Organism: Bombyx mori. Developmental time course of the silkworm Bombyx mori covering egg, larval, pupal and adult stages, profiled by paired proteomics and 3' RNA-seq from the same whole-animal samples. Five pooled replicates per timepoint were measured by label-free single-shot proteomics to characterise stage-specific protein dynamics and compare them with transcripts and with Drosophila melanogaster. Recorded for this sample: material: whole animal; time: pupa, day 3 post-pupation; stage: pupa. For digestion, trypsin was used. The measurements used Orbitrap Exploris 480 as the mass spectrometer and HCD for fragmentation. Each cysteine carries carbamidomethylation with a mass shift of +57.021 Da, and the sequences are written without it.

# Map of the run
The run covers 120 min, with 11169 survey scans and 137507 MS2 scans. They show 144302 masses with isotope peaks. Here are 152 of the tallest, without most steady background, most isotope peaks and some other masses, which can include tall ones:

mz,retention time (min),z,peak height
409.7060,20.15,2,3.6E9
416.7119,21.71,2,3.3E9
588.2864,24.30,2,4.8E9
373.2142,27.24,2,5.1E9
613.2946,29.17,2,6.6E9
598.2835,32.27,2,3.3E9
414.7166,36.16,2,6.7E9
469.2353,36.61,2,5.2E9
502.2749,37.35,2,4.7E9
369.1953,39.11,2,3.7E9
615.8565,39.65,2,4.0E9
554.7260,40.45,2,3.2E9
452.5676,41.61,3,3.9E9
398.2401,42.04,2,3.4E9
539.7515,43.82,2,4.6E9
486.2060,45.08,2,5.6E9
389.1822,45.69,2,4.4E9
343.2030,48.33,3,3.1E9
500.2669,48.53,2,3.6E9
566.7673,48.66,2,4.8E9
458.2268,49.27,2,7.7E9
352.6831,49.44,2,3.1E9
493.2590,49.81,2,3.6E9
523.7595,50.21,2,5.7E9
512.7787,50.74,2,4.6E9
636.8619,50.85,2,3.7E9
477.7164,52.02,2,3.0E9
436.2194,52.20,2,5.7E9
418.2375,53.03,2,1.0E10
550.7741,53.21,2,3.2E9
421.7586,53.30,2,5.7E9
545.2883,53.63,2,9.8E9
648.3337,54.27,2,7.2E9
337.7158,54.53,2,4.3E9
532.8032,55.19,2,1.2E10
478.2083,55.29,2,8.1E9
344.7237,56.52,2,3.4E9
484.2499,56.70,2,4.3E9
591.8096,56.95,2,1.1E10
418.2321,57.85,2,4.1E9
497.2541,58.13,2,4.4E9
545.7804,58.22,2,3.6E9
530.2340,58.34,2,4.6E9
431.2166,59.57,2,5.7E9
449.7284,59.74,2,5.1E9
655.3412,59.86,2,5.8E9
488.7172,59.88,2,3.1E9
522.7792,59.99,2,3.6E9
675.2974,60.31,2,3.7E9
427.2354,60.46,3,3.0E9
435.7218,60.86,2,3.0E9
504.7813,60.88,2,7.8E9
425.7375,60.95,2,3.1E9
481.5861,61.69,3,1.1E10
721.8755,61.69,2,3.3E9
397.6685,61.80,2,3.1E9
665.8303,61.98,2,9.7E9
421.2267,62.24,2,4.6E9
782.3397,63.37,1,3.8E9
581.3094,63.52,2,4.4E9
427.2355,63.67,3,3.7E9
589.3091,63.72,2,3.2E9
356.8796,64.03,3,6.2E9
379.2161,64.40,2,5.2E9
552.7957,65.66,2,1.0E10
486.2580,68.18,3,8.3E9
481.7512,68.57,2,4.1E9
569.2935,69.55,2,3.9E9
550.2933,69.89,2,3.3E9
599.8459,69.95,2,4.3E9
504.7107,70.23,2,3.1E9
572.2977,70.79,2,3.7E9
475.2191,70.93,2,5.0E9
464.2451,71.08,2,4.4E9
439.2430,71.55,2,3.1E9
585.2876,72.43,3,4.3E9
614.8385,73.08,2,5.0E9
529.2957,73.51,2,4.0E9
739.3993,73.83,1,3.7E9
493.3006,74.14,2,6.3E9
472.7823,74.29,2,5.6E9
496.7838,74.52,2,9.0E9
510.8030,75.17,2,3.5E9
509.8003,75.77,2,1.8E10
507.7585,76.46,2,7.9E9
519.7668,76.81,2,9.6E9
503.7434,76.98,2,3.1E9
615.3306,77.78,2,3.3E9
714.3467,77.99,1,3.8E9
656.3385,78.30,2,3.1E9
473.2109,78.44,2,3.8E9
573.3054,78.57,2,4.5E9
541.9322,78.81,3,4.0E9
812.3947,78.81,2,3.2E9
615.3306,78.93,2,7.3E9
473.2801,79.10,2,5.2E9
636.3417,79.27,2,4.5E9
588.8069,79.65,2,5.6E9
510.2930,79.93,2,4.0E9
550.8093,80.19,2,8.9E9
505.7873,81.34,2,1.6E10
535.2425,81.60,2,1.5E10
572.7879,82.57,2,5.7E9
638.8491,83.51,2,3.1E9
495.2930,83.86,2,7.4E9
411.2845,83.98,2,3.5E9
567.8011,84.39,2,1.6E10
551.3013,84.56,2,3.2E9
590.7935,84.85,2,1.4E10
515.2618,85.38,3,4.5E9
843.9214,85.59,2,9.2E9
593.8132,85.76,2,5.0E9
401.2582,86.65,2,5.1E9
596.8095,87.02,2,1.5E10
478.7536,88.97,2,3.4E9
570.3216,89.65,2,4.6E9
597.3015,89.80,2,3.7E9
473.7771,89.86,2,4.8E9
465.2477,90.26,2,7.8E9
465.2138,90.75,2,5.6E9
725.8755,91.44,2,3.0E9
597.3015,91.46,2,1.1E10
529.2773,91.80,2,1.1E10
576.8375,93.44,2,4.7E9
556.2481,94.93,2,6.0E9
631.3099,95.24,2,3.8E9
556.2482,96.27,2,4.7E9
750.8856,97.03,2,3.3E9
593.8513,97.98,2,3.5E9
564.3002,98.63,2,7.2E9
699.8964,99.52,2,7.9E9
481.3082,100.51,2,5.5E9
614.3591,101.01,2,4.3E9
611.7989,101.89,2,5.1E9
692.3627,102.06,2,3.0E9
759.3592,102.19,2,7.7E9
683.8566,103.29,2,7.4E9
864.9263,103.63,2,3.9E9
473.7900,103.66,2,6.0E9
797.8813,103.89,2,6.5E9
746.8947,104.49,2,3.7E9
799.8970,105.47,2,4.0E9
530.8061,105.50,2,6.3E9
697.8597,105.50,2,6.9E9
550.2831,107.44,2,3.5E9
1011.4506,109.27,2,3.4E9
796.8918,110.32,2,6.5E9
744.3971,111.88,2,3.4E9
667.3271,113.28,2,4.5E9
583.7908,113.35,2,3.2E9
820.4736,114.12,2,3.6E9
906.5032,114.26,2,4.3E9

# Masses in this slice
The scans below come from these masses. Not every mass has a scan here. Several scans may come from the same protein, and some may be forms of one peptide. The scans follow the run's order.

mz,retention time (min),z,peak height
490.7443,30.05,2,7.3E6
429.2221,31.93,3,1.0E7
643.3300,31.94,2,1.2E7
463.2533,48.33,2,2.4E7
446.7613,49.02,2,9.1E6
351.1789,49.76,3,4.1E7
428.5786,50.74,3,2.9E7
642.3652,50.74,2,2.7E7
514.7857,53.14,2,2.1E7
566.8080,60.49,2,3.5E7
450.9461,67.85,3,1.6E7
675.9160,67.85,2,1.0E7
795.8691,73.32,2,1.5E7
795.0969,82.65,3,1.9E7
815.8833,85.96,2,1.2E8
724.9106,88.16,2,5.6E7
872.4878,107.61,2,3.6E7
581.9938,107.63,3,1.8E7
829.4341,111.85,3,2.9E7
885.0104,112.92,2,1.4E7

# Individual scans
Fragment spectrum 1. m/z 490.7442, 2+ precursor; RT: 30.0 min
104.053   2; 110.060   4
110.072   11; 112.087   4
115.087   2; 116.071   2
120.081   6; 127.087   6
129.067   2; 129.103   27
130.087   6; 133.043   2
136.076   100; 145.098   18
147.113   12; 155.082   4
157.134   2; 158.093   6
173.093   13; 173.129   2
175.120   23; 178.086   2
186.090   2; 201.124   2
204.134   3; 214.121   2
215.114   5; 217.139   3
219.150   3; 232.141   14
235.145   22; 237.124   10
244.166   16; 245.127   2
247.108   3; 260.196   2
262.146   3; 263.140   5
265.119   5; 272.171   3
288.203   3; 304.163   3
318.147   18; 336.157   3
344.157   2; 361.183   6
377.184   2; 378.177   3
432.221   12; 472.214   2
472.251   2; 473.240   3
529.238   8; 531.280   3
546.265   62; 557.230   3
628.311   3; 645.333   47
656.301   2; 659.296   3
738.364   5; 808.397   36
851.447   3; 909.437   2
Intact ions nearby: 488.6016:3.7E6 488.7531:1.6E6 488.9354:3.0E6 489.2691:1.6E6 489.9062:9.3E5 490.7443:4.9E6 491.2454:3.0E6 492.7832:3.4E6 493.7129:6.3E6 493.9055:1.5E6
Assigned peaks: y1 +R at 175.120, y2 +G at 232.141, y3 +E at 361.183, y4 +A at 432.221, y5 +N at 546.265, y6 +V at 645.333, y7 +Y at 808.397, y8 +T at 909.437, b2 +AT at 173.093, b3 +Y at 336.157, y1-NH3 at 158.093, y2-NH3 at 215.114, y3-NH3 at 344.157, y5-NH3 at 529.238, y6-NH3 at 628.311, b2-H2O at 155.082, b3-H2O at 318.147, a2 at 145.098, int(NA) at 186.090, int(VN) at 214.121, int(YV-CO) at 235.145, int(TY-CO) at 237.124, int(TY-H2O) at 247.108, int(YV) at 263.140, int(TY) at 265.119, int(YVN) at 377.184, immonium R-NH3 at 112.087, immonium Y at 136.076
Likeliest peptide: ATYVNAEGR
Probability: 99%
Source protein: NADH-ubiquinone oxidoreductase 75 kDa subunit, mitochondrial (A0A8R2AP21)

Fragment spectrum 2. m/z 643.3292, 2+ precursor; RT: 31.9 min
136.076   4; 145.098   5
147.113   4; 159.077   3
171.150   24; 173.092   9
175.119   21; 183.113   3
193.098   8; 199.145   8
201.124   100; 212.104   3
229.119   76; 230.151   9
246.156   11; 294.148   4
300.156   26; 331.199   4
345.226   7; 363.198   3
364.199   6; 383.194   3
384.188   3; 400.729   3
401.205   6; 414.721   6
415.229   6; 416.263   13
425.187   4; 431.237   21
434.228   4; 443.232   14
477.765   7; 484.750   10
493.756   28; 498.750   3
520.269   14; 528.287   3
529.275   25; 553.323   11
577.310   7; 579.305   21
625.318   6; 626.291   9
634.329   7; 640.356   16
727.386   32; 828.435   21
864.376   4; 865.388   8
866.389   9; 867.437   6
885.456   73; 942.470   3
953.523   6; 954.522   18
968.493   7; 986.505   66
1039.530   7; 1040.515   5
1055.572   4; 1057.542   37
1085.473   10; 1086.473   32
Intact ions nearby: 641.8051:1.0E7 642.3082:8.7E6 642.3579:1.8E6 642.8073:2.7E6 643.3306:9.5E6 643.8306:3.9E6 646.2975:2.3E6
Assigned peaks: y1 +R at 175.119, y2 +A at 246.156, y3 +V at 345.226, y4 +A at 416.263, y5 +H at 553.323, y6 +S at 640.356, y7 +S at 727.386, y7++ at 364.199, y8 +T at 828.435, y8++ at 414.721, y9 +G at 885.456, y9++ at 443.232, y10 +T at 986.505, y10++ at 493.756, y11 +A at 1057.542, y11++ at 529.275, b2 +DL at 229.119, b3 +A at 300.156, b4 +T at 401.205, y9-H2O++ at 434.228, y10-H2O at 968.493, y10-H2O++ at 484.750, y11-H2O at 1039.530, y11-H2O++ at 520.269, b4-H2O at 383.194, a2 at 201.124, p-H2O++ at 634.329, int(AT-CO) at 145.098, int(TG) at 159.077, int(AT) at 173.092
Likeliest peptide: DLATGTSSHAVAR
Probability: 99%
Source protein: NADH-ubiquinone oxidoreductase 75 kDa subunit, mitochondrial (A0A8R2AP21)

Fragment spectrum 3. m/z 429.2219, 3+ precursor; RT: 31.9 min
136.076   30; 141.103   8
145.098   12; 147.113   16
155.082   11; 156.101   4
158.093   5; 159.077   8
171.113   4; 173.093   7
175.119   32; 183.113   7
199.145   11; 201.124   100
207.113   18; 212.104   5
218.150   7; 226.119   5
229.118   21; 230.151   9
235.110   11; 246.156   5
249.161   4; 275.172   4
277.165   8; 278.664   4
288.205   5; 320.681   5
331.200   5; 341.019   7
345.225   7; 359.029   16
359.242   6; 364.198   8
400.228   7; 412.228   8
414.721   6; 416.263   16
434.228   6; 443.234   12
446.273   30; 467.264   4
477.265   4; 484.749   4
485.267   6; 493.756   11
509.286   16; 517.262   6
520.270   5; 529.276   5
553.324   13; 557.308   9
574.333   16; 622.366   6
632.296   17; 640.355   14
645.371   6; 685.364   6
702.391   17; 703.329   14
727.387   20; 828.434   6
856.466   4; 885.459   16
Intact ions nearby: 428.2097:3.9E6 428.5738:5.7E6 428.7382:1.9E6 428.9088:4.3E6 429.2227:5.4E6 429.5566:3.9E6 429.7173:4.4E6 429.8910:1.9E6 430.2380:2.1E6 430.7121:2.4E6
Same neutral mass as scan 2, at another charge and at about the same time. The peaks in common include scan 2's y7, y7++, y8, y8++, y9, y9++, y10++ and y11++.
Assigned peaks: y1 +R at 175.119, y2 +A at 246.156, y3 +V at 345.225, y4 +A at 416.263, y5 +H at 553.324, y5++ at 277.165, y6 +S at 640.355, y6++ at 320.681, y7 +S at 727.387, y7++ at 364.198, y8 +T at 828.434, y8++ at 414.721, y9 +G at 885.459, y9++ at 443.234, y10++ +T at 493.756, y11++ +A at 529.276, b2 +DL at 229.118, y1-NH3 at 158.093, y9-H2O++ at 434.228, y10-H2O++ at 484.749, y11-H2O++ at 520.270, a2 at 201.124, int(AT-CO) at 145.098, int(AT-H2O) at 155.082, int(TG) at 159.077, int(AV) at 171.113, int(AT) at 173.093
Likeliest peptide: DLATGTSSHAVAR
Probability: 99%
Source protein: NADH-ubiquinone oxidoreductase 75 kDa subunit, mitochondrial (A0A8R2AP21)

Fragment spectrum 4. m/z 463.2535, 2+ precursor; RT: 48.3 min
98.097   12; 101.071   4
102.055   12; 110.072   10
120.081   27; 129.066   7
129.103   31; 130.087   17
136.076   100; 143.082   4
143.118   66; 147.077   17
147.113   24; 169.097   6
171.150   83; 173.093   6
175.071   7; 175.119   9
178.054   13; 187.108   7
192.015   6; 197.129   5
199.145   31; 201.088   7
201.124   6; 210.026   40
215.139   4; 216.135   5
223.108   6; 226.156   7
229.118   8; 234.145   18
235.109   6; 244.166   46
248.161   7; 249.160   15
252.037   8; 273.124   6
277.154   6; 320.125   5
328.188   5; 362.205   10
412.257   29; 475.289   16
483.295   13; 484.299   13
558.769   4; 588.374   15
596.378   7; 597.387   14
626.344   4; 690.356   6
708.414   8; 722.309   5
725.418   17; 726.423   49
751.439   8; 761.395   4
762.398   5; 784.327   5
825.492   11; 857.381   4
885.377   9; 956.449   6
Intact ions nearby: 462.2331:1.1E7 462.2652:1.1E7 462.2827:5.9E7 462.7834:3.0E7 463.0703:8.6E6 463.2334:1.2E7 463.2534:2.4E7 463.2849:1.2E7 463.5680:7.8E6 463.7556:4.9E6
Assigned peaks: y1 +K at 147.113, y2 +T at 248.161, y3 +N at 362.205, y4 +L at 475.289, y5 +L at 588.374, y6 +Y at 751.439, b2 +SS at 175.071, y1-H2O at 129.103, y1-NH3 at 130.087, b3-H2O at 320.125, a2 at 147.077, immonium Y at 136.076
Likeliest peptide: SSYLLNTK
Probability: 99%
Source protein: NADH-ubiquinone oxidoreductase 75 kDa subunit, mitochondrial (A0A8R2AP21)

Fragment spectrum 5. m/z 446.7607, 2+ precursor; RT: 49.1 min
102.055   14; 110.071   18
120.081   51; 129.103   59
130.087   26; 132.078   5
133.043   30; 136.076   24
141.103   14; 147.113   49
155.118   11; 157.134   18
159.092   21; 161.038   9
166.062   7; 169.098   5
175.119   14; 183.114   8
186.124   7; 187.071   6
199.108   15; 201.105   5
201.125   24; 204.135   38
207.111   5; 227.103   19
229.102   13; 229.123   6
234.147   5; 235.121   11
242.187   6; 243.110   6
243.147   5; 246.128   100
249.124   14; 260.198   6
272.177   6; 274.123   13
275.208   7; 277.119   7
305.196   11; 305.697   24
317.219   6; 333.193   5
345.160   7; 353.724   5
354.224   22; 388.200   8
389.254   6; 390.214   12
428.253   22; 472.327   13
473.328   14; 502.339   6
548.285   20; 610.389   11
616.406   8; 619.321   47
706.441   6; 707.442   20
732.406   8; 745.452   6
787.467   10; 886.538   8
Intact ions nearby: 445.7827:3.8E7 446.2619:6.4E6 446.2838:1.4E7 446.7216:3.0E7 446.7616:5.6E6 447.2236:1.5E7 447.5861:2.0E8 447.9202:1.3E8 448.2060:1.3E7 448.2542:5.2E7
Assigned peaks: no ion series assigned
Likeliest peptide: unassigned
Some peaks fit a peptide that may have been co-isolated: CLATGWGK (2+, m/z 446.72): y1 at 147.113, y2 at 204.135, b2 at 274.123, b3 at 345.160, y3 at 390.214, y5 at 548.285, y6 at 619.321, y7 at 732.406

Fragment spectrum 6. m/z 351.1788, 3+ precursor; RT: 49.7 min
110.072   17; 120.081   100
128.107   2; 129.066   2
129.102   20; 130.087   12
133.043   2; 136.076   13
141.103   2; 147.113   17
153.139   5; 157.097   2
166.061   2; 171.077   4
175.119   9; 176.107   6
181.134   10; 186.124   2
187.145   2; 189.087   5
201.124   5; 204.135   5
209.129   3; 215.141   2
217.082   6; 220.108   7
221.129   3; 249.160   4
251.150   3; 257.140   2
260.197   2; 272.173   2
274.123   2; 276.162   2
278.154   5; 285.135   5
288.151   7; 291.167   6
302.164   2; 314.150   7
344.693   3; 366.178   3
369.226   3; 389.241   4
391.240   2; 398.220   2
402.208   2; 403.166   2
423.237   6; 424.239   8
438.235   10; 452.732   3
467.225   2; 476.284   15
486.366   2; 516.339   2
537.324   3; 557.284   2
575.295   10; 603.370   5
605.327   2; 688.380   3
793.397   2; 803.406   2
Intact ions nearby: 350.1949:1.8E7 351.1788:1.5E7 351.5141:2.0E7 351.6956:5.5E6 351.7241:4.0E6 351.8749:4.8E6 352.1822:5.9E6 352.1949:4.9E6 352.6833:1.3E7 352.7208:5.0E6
Assigned peaks: y1 +K at 147.113, y2 +G at 204.135, y3 +S at 291.167, y4 +F at 438.235, y5 +H at 575.295, y5++ at 288.151, y6 +I at 688.380, y6++ at 344.693, y7 +D at 803.406, y7++ at 402.208, y8++ +T at 452.732, y1-H2O at 129.102, y1-NH3 at 130.087, y2-H2O at 186.124, y5-H2O at 557.284, a2 at 221.129, int(TD-CO) at 189.087, int(TD) at 217.082, int(IH) at 251.150, int(HF-CO) at 257.140, int(HF) at 285.135, int(DIH) at 366.178, int(IHF) at 398.220, int(TDIH) at 467.225, immonium H at 110.072, immonium F at 120.081
Likeliest peptide: FTDIHFSGK
Probability: 99%
Source protein: NADH-ubiquinone oxidoreductase 75 kDa subunit, mitochondrial (A0A8R2AP21)

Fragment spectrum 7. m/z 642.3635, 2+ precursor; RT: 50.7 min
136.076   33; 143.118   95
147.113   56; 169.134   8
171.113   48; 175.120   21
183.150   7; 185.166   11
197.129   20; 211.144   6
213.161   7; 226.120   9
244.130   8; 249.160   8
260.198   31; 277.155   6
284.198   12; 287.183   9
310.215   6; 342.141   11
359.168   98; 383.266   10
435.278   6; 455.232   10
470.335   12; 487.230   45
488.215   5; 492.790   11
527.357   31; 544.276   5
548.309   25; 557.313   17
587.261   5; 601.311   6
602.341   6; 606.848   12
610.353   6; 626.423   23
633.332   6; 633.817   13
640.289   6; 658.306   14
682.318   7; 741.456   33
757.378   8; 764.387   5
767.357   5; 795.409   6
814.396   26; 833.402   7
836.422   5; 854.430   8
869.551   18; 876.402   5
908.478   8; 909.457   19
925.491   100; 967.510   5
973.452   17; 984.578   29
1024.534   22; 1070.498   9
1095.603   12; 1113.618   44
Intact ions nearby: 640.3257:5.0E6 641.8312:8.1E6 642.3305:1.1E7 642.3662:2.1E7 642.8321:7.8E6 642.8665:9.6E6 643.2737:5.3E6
Assigned peaks: y1 +K at 147.113, y2 +I at 260.198, y4 +PL at 470.335, y5 +G at 527.357, y6 +V at 626.423, y7 +D at 741.456, y8 +K at 869.551, y8++ at 435.278, y9 +D at 984.578, y9++ at 492.790, y10 +E at 1113.618, y10++ at 557.313, y11++ +V at 606.848, b2 +AV at 171.113, b6 at 658.306, b7 +V at 757.378, b8 +G at 814.396, b10 +PL at 1024.534, y10-H2O at 1095.603, y10-H2O++ at 548.309, b6-H2O at 640.289, a2 at 143.118, int(PL-CO) at 183.150, int(PL) at 211.144, int(DK) at 244.130
Likeliest peptide: AVEDKDVGPLIK
Probability: 99%
Source protein: NADH-ubiquinone oxidoreductase 75 kDa subunit, mitochondrial (A0A8R2AP21)

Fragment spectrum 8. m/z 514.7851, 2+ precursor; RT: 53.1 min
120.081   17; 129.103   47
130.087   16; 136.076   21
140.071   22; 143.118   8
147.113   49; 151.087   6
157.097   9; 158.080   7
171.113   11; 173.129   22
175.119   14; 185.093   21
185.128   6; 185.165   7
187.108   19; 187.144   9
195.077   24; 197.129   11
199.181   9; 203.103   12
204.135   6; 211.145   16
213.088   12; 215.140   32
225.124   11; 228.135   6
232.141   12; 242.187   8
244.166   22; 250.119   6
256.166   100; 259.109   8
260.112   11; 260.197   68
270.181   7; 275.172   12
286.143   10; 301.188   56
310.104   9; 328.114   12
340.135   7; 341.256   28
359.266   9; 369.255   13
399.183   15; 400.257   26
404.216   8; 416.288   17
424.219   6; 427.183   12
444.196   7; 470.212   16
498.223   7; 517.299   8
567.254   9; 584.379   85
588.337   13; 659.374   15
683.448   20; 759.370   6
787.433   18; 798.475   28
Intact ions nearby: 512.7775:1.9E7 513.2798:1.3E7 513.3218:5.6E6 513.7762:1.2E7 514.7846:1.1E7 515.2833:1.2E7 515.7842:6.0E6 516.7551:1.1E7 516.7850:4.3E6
Assigned peaks: y1 +K at 147.113, y2 +P at 244.166, y3 +G at 301.188, y4 +V at 400.257, y6 +AL at 584.379, y7 +V at 683.448, y8 +D at 798.475, y1-H2O at 129.103, y1-NH3 at 130.087, b2-H2O at 213.088, b3-H2O at 328.114, b4-H2O at 427.183, b5-H2O at 498.223, a2 at 203.103, int(LVG) at 270.181, int(DVA) at 286.143
Likeliest peptide: ETDVALVGPK
Probability: 99%
Source protein: NADH-ubiquinone oxidoreductase 75 kDa subunit, mitochondrial (A0A8R2AP21)

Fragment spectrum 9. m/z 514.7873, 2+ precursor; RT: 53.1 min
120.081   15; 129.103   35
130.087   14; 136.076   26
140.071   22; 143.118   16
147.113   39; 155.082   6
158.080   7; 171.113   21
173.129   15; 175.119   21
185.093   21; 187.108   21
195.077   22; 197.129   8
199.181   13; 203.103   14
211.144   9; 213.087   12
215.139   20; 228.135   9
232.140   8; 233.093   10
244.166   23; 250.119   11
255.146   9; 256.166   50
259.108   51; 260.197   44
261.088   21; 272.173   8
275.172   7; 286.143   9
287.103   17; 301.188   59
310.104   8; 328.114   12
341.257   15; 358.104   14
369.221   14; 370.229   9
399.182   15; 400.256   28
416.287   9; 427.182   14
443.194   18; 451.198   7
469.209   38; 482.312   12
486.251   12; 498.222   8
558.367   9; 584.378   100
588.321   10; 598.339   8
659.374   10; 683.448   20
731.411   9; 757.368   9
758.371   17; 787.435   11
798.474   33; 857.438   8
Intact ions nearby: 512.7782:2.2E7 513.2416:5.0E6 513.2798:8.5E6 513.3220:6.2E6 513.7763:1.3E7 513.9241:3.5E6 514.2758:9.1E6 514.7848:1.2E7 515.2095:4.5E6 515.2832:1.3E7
Same precursor as scan 8 and at about the same time. Shared peaks include that scan's y1, y2, y3, y4, y6, y7 and y8.
Assigned peaks: y1 +K at 147.113, y2 +P at 244.166, y3 +G at 301.188, y4 +V at 400.256, y6 +AL at 584.378, y7 +V at 683.448, y8 +D at 798.474, y1-H2O at 129.103, y1-NH3 at 130.087, b2-H2O at 213.087, b3-H2O at 328.114, b4-H2O at 427.182, b5-H2O at 498.222, a2 at 203.103
Likeliest peptide: ETDVALVGPK
Probability: 99%
Source protein: NADH-ubiquinone oxidoreductase 75 kDa subunit, mitochondrial (A0A8R2AP21)

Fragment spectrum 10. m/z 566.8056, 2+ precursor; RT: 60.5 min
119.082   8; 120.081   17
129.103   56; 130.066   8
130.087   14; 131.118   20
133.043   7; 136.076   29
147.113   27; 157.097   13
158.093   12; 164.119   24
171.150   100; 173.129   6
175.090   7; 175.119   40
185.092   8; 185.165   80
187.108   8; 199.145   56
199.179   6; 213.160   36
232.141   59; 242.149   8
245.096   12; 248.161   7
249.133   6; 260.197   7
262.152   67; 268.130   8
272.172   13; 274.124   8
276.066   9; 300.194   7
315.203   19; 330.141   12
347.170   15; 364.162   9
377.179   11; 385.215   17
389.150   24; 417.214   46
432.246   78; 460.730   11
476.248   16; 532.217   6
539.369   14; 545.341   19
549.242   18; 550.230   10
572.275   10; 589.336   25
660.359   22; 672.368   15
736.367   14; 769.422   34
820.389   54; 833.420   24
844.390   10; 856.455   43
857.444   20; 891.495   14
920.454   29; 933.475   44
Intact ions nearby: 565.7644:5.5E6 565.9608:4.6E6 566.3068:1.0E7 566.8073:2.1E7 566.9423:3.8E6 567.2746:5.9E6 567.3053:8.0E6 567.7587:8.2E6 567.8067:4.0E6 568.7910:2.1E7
Assigned peaks: y1 +R at 175.119, y2 +S at 262.152, y3 +D at 377.179, y4 +V at 476.248, y5 +L at 589.336, y6 +M(ox) at 736.367, y7 +P at 833.420, y7++ at 417.214, y8 +S at 920.454, y8++ at 460.730, b2 +LV at 213.160, b3 +S at 300.194, y1-NH3 at 158.093, y6-CH4SO at 672.368, y7-CH4SO at 769.422, y7-CH4SO++ at 385.215, y8-CH4SO at 856.455, a2 at 185.165, int(PM(ox)LVD) at 572.275
Likeliest peptide: LVSPM(ox)LVDSR
Probability: 99%
Source protein: NADH-ubiquinone oxidoreductase 75 kDa subunit, mitochondrial (A0A8R2AP21)
Probably co-isolated: VVICDLPSTK (2+, m/z 566.31): y1 at 147.113, b2 at 199.145, y2 at 248.161, y4 at 432.246, y6 at 660.359, y7 at 820.389, y8 at 933.475

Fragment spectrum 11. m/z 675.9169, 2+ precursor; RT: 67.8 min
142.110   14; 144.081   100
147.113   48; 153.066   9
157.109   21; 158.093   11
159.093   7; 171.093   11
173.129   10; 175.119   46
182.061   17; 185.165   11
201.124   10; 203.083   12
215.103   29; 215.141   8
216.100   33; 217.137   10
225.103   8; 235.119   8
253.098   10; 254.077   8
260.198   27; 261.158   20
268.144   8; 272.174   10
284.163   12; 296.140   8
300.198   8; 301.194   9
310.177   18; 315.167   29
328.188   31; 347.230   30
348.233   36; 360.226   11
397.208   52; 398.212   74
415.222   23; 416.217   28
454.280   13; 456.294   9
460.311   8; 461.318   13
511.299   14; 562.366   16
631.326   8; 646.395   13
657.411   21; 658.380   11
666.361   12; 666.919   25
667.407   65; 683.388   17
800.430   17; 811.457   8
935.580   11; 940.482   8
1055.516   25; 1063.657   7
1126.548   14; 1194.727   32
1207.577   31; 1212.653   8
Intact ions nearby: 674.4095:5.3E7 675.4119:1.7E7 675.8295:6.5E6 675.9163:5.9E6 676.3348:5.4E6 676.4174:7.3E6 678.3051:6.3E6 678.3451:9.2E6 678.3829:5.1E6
Assigned peaks: y1 +R at 175.119, y11 at 1194.727, b9 at 935.580, y1-H2O at 157.109, y1-NH3 at 158.093, p-H2O++ at 666.919, p-NH3++ at 667.407
Likeliest peptide: RPVVILGAEQLR
Probability: 90%
Source protein: NADH-ubiquinone oxidoreductase 75 kDa subunit, mitochondrial (A0A8R2AP21)

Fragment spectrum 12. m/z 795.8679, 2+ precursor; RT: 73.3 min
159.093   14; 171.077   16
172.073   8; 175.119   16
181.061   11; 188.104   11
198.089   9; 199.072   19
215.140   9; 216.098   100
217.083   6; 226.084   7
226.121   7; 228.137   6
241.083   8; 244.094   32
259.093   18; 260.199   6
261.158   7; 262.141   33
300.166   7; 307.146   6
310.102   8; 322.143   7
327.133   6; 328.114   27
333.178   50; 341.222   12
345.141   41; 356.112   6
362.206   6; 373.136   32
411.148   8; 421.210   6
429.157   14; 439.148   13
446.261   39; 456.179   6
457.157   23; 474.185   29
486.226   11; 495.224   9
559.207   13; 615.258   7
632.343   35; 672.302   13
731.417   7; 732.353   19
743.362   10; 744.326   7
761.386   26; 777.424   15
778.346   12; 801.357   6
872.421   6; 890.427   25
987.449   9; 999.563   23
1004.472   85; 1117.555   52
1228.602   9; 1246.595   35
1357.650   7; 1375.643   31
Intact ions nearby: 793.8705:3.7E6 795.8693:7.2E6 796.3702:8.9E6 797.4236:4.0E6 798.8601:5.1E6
Assigned peaks: y2 +DK at 262.141, y3 +A at 333.178, y4 +L at 446.261, y5 +W at 632.343, y6 +E at 761.386, y7 +E at 890.427, y8 +N at 1004.472, y9 +I at 1117.555, y10 +E at 1246.595, y11 +E at 1375.643, b2 +TN at 216.098, b3 +E at 345.141, b4 +E at 474.185, y7-H2O at 872.421, y8-NH3 at 987.449, b2-H2O at 198.089, b2-NH3 at 199.072, b3-H2O at 327.133, b3-NH3 at 328.114, b4-NH3 at 457.157, a2 at 188.104, int(NE-H2O) at 226.084, int(IN) at 228.137, int(EE-H2O) at 241.083, int(NE) at 244.094, int(EE) at 259.093, int(NEE) at 373.136, immonium W at 159.093
Likeliest peptide: TNEEINEEWLADK
Probability: 99%
Source protein: NADH-ubiquinone oxidoreductase 75 kDa subunit, mitochondrial (A0A8R2AP21)

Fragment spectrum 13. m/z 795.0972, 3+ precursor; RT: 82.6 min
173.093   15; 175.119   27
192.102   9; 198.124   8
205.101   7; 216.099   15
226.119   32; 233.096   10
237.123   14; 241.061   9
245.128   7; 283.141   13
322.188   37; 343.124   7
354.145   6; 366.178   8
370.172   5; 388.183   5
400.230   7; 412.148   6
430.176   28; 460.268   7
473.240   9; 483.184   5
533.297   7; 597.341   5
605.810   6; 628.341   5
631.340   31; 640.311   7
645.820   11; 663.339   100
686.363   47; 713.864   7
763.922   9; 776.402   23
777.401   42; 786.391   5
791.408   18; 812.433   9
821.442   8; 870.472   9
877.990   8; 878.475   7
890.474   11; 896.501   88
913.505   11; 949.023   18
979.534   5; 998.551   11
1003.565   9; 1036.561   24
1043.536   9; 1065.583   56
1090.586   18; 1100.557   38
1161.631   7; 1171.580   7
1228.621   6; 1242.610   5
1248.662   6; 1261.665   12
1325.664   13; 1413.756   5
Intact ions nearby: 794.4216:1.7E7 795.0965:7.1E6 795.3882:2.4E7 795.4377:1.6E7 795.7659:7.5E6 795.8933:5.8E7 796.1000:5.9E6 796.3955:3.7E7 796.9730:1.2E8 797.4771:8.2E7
Assigned peaks: y1 +R at 175.119, y9 at 812.433, y12 +PGV at 1065.583, y12++ at 533.297, y13++ +K at 597.341, y15 +GY at 1413.756, y16++ +I at 763.922, y17++ +D at 821.442, y18++ +L at 877.990, y19++ +A at 913.505, y20++ +A at 949.023, y21++ +V at 998.551, b2 +TA at 173.093, b4 +SQ at 388.183, b4-H2O at 370.172
Likeliest peptide: TASQVAALDIGYKPGVGGALQGGPR
Probability: 99%
Source protein: NADH-ubiquinone oxidoreductase 75 kDa subunit, mitochondrial (A0A8R2AP21)

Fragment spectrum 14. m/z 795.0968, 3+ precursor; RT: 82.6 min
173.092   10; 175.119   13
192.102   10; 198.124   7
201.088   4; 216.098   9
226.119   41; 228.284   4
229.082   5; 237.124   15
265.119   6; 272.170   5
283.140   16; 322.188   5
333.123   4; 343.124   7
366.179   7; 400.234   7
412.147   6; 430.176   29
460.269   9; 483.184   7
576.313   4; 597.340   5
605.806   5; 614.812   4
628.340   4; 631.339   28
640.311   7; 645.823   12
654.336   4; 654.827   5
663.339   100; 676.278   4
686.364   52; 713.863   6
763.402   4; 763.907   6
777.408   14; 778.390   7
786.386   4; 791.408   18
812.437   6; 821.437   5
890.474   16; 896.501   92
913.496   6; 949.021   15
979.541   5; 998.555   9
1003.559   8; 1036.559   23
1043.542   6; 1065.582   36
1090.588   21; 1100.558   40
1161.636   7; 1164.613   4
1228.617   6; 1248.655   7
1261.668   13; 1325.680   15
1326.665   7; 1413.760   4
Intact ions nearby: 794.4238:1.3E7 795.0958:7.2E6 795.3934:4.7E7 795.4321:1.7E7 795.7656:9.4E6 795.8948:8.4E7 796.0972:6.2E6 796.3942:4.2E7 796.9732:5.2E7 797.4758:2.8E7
Same precursor as scan 13 and at about the same time. Shared peaks include that scan's y9, y12, y13++, y15, y17++, y19++, y20++ and y21++.
Assigned peaks: y1 +R at 175.119, y2 +P at 272.170, y9 at 812.437, y12 +PGV at 1065.582, y13++ +K at 597.340, y15 +GY at 1413.760, y17++ +DI at 821.437, y19++ +AL at 913.496, y20++ +A at 949.021, y21++ +V at 998.555, b2 +TA at 173.092, b16-H2O++ at 777.408
Likeliest peptide: TASQVAALDIGYKPGVGGALQGGPR
Probability: 90%
Source protein: NADH-ubiquinone oxidoreductase 75 kDa subunit, mitochondrial (A0A8R2AP21)

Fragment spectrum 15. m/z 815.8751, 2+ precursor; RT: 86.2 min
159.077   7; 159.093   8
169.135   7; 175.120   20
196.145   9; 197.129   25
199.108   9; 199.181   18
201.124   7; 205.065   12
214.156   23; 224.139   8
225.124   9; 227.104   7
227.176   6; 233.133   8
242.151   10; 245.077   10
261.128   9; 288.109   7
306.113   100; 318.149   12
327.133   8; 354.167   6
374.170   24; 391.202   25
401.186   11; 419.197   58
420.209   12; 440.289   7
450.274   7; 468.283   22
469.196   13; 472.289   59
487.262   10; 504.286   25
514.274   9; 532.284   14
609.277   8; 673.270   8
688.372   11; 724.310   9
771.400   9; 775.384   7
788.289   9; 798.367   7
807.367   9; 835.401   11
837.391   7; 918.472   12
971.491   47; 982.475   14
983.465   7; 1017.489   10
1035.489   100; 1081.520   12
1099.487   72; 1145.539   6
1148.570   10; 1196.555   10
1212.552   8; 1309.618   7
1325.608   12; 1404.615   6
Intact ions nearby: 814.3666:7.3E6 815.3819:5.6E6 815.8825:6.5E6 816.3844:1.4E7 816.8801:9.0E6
Assigned peaks: y1 +R at 175.120, y4 +PIS at 472.289, y6 +TD at 688.372, y7 +M(ox) at 835.401, y8 +F at 982.475, y9 +Y at 1145.539, b2 +QL at 242.151, y7-CH4SO at 771.400, y8-CH4SO at 918.472, y11-CH4SO at 1325.608, b2-H2O at 224.139, b2-NH3 at 225.124, b3-NH3 at 354.167, b4-NH3 at 469.196, a2 at 214.156, p-NH3++ at 807.367
Likeliest peptide: QLEDYFM(ox)TDPISR
Probability: 99%
Source protein: NADH-ubiquinone oxidoreductase 75 kDa subunit, mitochondrial (A0A8R2AP21)

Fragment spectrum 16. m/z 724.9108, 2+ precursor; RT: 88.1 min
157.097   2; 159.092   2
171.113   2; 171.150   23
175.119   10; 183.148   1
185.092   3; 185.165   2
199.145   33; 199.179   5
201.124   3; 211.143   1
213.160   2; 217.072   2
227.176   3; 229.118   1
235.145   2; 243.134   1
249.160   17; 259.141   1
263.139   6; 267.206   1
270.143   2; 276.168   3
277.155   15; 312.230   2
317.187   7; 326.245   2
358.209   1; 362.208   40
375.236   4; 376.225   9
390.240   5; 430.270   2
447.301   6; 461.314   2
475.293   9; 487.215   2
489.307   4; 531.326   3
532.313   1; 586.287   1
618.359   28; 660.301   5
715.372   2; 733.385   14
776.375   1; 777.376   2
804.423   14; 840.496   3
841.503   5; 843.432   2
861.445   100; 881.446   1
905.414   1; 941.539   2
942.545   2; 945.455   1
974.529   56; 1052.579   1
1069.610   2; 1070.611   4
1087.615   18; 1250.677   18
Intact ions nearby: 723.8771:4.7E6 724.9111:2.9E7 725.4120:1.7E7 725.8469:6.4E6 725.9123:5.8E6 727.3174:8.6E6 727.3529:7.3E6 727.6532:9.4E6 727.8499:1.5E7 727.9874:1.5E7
Assigned peaks: y1 +R at 175.119, y2 +T at 276.168, y3 +V at 375.236, y5 +GV at 531.326, y6 +S at 618.359, y7 +D at 733.385, y8 +A at 804.423, y9 +G at 861.445, y10 +L at 974.529, y11 +L at 1087.615, y12 +Y at 1250.677, b2 +VV at 199.145, b3 +Y at 362.208, b4 +L at 475.293, y2-NH3 at 259.141, y3-NH3 at 358.209, y7-H2O at 715.372, y9-H2O at 843.432, y11-H2O at 1069.610, a2 at 171.150, a4 at 447.301, int(GV) at 157.097, int(LG) at 171.113, int(LL-CO) at 199.179, int(VT) at 201.124, int(LL) at 227.176, int(VY-CO) at 235.145, int(YL-CO) at 249.160, int(VY) at 263.139, int(YL) at 277.155, int(VYL) at 376.225, int(YLL) at 390.240, int(VYLL) at 489.307
Likeliest peptide: VVYLLGADSGVVTR
Probability: 99%
Source protein: NADH-ubiquinone oxidoreductase 75 kDa subunit, mitochondrial (A0A8R2AP21)

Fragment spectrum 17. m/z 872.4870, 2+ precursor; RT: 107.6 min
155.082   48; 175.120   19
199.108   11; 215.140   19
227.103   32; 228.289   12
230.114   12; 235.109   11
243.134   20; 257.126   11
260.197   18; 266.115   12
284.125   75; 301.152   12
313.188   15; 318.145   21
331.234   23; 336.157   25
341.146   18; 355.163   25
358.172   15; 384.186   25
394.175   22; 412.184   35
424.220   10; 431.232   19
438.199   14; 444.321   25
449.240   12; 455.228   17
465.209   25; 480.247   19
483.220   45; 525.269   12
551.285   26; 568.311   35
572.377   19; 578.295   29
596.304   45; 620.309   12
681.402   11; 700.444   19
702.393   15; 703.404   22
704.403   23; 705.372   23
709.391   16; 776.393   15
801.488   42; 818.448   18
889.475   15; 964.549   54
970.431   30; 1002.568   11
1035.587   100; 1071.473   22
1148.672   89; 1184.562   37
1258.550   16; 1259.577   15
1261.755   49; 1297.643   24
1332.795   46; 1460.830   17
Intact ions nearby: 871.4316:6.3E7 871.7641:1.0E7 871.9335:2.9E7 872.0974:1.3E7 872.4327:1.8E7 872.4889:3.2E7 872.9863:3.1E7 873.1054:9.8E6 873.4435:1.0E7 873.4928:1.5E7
Assigned peaks: y2 +LK at 260.197, y3 +A at 331.234, y4 +L at 444.321, y5 +Q at 572.377, y6 +Q at 700.444, y7 +T at 801.488, y8 +Y at 964.549, y9 +A at 1035.587, y10 +L at 1148.672, y11 +L at 1261.755, y12 +A at 1332.795, y14 +GA at 1460.830, b2 +GP at 155.082, b3 +E at 284.125, b4 +G at 341.146, b5 +A at 412.184, b6 +A at 483.220, b7 +L at 596.304, b8 +L at 709.391, b3-H2O at 266.115, b5-H2O at 394.175, b6-H2O at 465.209, b7-H2O at 578.295, a5 at 384.186, a6 at 455.228, a7 at 568.311, int(PE-CO) at 199.108, int(PE) at 227.103, int(TQ) at 230.114, int(AY) at 235.109, int(QQ) at 257.126, int(QLA) at 313.188, int(AYT-H2O) at 318.145, int(AYT) at 336.157, int(PEGA) at 355.163, int(TQQ) at 358.172, int(LAYT) at 449.240
Likeliest peptide: GPEGAALLAYTQQLALK
Probability: 99%
Source protein: NADH-ubiquinone oxidoreductase 75 kDa subunit, mitochondrial (A0A8R2AP21)

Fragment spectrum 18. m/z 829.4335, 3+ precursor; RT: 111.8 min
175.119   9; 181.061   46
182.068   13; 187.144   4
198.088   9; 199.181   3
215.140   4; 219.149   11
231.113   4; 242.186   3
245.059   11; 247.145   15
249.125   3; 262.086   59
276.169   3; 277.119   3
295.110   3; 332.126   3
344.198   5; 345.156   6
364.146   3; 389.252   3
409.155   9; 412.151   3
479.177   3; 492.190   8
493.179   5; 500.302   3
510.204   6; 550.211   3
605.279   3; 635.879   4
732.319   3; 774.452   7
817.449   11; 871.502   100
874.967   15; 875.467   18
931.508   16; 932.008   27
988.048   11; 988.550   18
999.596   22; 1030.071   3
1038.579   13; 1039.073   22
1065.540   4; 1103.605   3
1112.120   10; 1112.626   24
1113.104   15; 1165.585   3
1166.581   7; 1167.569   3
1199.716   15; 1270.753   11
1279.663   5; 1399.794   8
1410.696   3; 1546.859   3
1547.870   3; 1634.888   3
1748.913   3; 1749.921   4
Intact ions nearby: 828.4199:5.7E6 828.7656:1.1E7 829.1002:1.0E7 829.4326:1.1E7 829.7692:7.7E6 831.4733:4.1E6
Assigned peaks: no ion series assigned
Likeliest peptide: unidentified

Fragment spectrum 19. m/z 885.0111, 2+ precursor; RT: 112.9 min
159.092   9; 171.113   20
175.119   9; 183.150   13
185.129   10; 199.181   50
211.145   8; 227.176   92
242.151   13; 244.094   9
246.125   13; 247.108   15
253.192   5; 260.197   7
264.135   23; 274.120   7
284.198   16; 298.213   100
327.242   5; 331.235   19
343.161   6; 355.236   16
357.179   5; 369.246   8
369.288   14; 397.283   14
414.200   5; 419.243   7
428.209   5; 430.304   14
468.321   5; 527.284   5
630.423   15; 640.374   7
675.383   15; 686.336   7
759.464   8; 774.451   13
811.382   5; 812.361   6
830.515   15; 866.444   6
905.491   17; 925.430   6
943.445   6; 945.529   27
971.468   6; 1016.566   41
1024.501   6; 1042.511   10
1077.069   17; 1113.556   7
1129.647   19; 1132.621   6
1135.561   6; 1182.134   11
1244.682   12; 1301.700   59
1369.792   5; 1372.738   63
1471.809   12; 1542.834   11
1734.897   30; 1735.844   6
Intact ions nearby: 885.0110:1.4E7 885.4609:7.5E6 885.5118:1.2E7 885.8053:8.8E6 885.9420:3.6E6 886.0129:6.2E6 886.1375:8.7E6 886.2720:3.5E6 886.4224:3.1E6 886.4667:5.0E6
Assigned peaks: y2 +LK at 260.197, y3 +A at 331.235, y4 +V at 430.304, y6 +SL at 630.423, y7 +E at 759.464, y9 +DA at 945.529, y10 +A at 1016.566, y11 +L at 1129.647, y12 +D at 1244.682, y13 +G at 1301.700, y14 +A at 1372.738, y15 +V at 1471.809, y16 +A at 1542.834, b2 +LL at 227.176, b3 +A at 298.213, b4 +V at 397.283, b5 +A at 468.321, b7 +GD at 640.374, a2 at 199.181, a4 at 369.288, int(AV) at 171.113, int(LA) at 185.129, int(AVA) at 242.151, int(AGD) at 244.094, int(LAV) at 284.198, int(VAGD) at 343.161, int(LAVA) at 355.236, int(AGDL) at 357.179
Likeliest peptide: LLAVAGDLADAESLVALK
Probability: 99%
Source protein: NADH-ubiquinone oxidoreductase 75 kDa subunit, mitochondrial (A0A8R2AP21)
Probably co-isolated: QYPIPALHPNLYDNIMVSISAAAR (3+, m/z 885.47): y1 at 175.119, y7 at 675.383, y8 at 774.451, y9 at 905.491, y11 at 1132.621, y16 at 1734.897

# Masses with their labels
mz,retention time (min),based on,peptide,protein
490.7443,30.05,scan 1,ATYVNAEGR,"NADH-ubiquinone oxidoreductase 75 kDa subunit, mitochondrial (A0A8R2AP21)"
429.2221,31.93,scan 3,DLATGTSSHAVAR,"NADH-ubiquinone oxidoreductase 75 kDa subunit, mitochondrial (A0A8R2AP21)"
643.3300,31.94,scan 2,DLATGTSSHAVAR,"NADH-ubiquinone oxidoreductase 75 kDa subunit, mitochondrial (A0A8R2AP21)"
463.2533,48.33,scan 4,SSYLLNTK,"NADH-ubiquinone oxidoreductase 75 kDa subunit, mitochondrial (A0A8R2AP21)"
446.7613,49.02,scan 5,unassigned,-
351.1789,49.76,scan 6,FTDIHFSGK,"NADH-ubiquinone oxidoreductase 75 kDa subunit, mitochondrial (A0A8R2AP21)"
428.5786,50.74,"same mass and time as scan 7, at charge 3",AVEDKDVGPLIK,"NADH-ubiquinone oxidoreductase 75 kDa subunit, mitochondrial (A0A8R2AP21)"
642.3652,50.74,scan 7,AVEDKDVGPLIK,"NADH-ubiquinone oxidoreductase 75 kDa subunit, mitochondrial (A0A8R2AP21)"
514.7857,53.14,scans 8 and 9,ETDVALVGPK,"NADH-ubiquinone oxidoreductase 75 kDa subunit, mitochondrial (A0A8R2AP21)"
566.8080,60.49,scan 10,LVSPM(ox)LVDSR,"NADH-ubiquinone oxidoreductase 75 kDa subunit, mitochondrial (A0A8R2AP21)"
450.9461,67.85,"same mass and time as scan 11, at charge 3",RPVVILGAEQLR,"NADH-ubiquinone oxidoreductase 75 kDa subunit, mitochondrial (A0A8R2AP21)"
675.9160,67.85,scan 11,RPVVILGAEQLR,"NADH-ubiquinone oxidoreductase 75 kDa subunit, mitochondrial (A0A8R2AP21)"
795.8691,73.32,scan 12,TNEEINEEWLADK,"NADH-ubiquinone oxidoreductase 75 kDa subunit, mitochondrial (A0A8R2AP21)"
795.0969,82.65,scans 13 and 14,TASQVAALDIGYKPGVGGALQGGPR,"NADH-ubiquinone oxidoreductase 75 kDa subunit, mitochondrial (A0A8R2AP21)"
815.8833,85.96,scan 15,QLEDYFM(ox)TDPISR,"NADH-ubiquinone oxidoreductase 75 kDa subunit, mitochondrial (A0A8R2AP21)"
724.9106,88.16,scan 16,VVYLLGADSGVVTR,"NADH-ubiquinone oxidoreductase 75 kDa subunit, mitochondrial (A0A8R2AP21)"
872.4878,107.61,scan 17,GPEGAALLAYTQQLALK,"NADH-ubiquinone oxidoreductase 75 kDa subunit, mitochondrial (A0A8R2AP21)"
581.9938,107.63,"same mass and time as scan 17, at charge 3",GPEGAALLAYTQQLALK,"NADH-ubiquinone oxidoreductase 75 kDa subunit, mitochondrial (A0A8R2AP21)"
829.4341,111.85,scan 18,unassigned,-
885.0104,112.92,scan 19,LLAVAGDLADAESLVALK,"NADH-ubiquinone oxidoreductase 75 kDa subunit, mitochondrial (A0A8R2AP21)"

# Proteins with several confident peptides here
- Scans 1, 2, 3, 4, 6, 7, 8, 9, 10, 11, 12, 13, 14, 15, 16, 17 and 19: 14 peptides of NADH-ubiquinone oxidoreductase 75 kDa subunit, mitochondrial (A0A8R2AP21). These scans cover residues 158-166, 168-179, 286-298, 311-320, 347-364, 392-399, 435-444, 463-475, 482-510, 529-567, 604-612 and 699-711 of its 731 residues.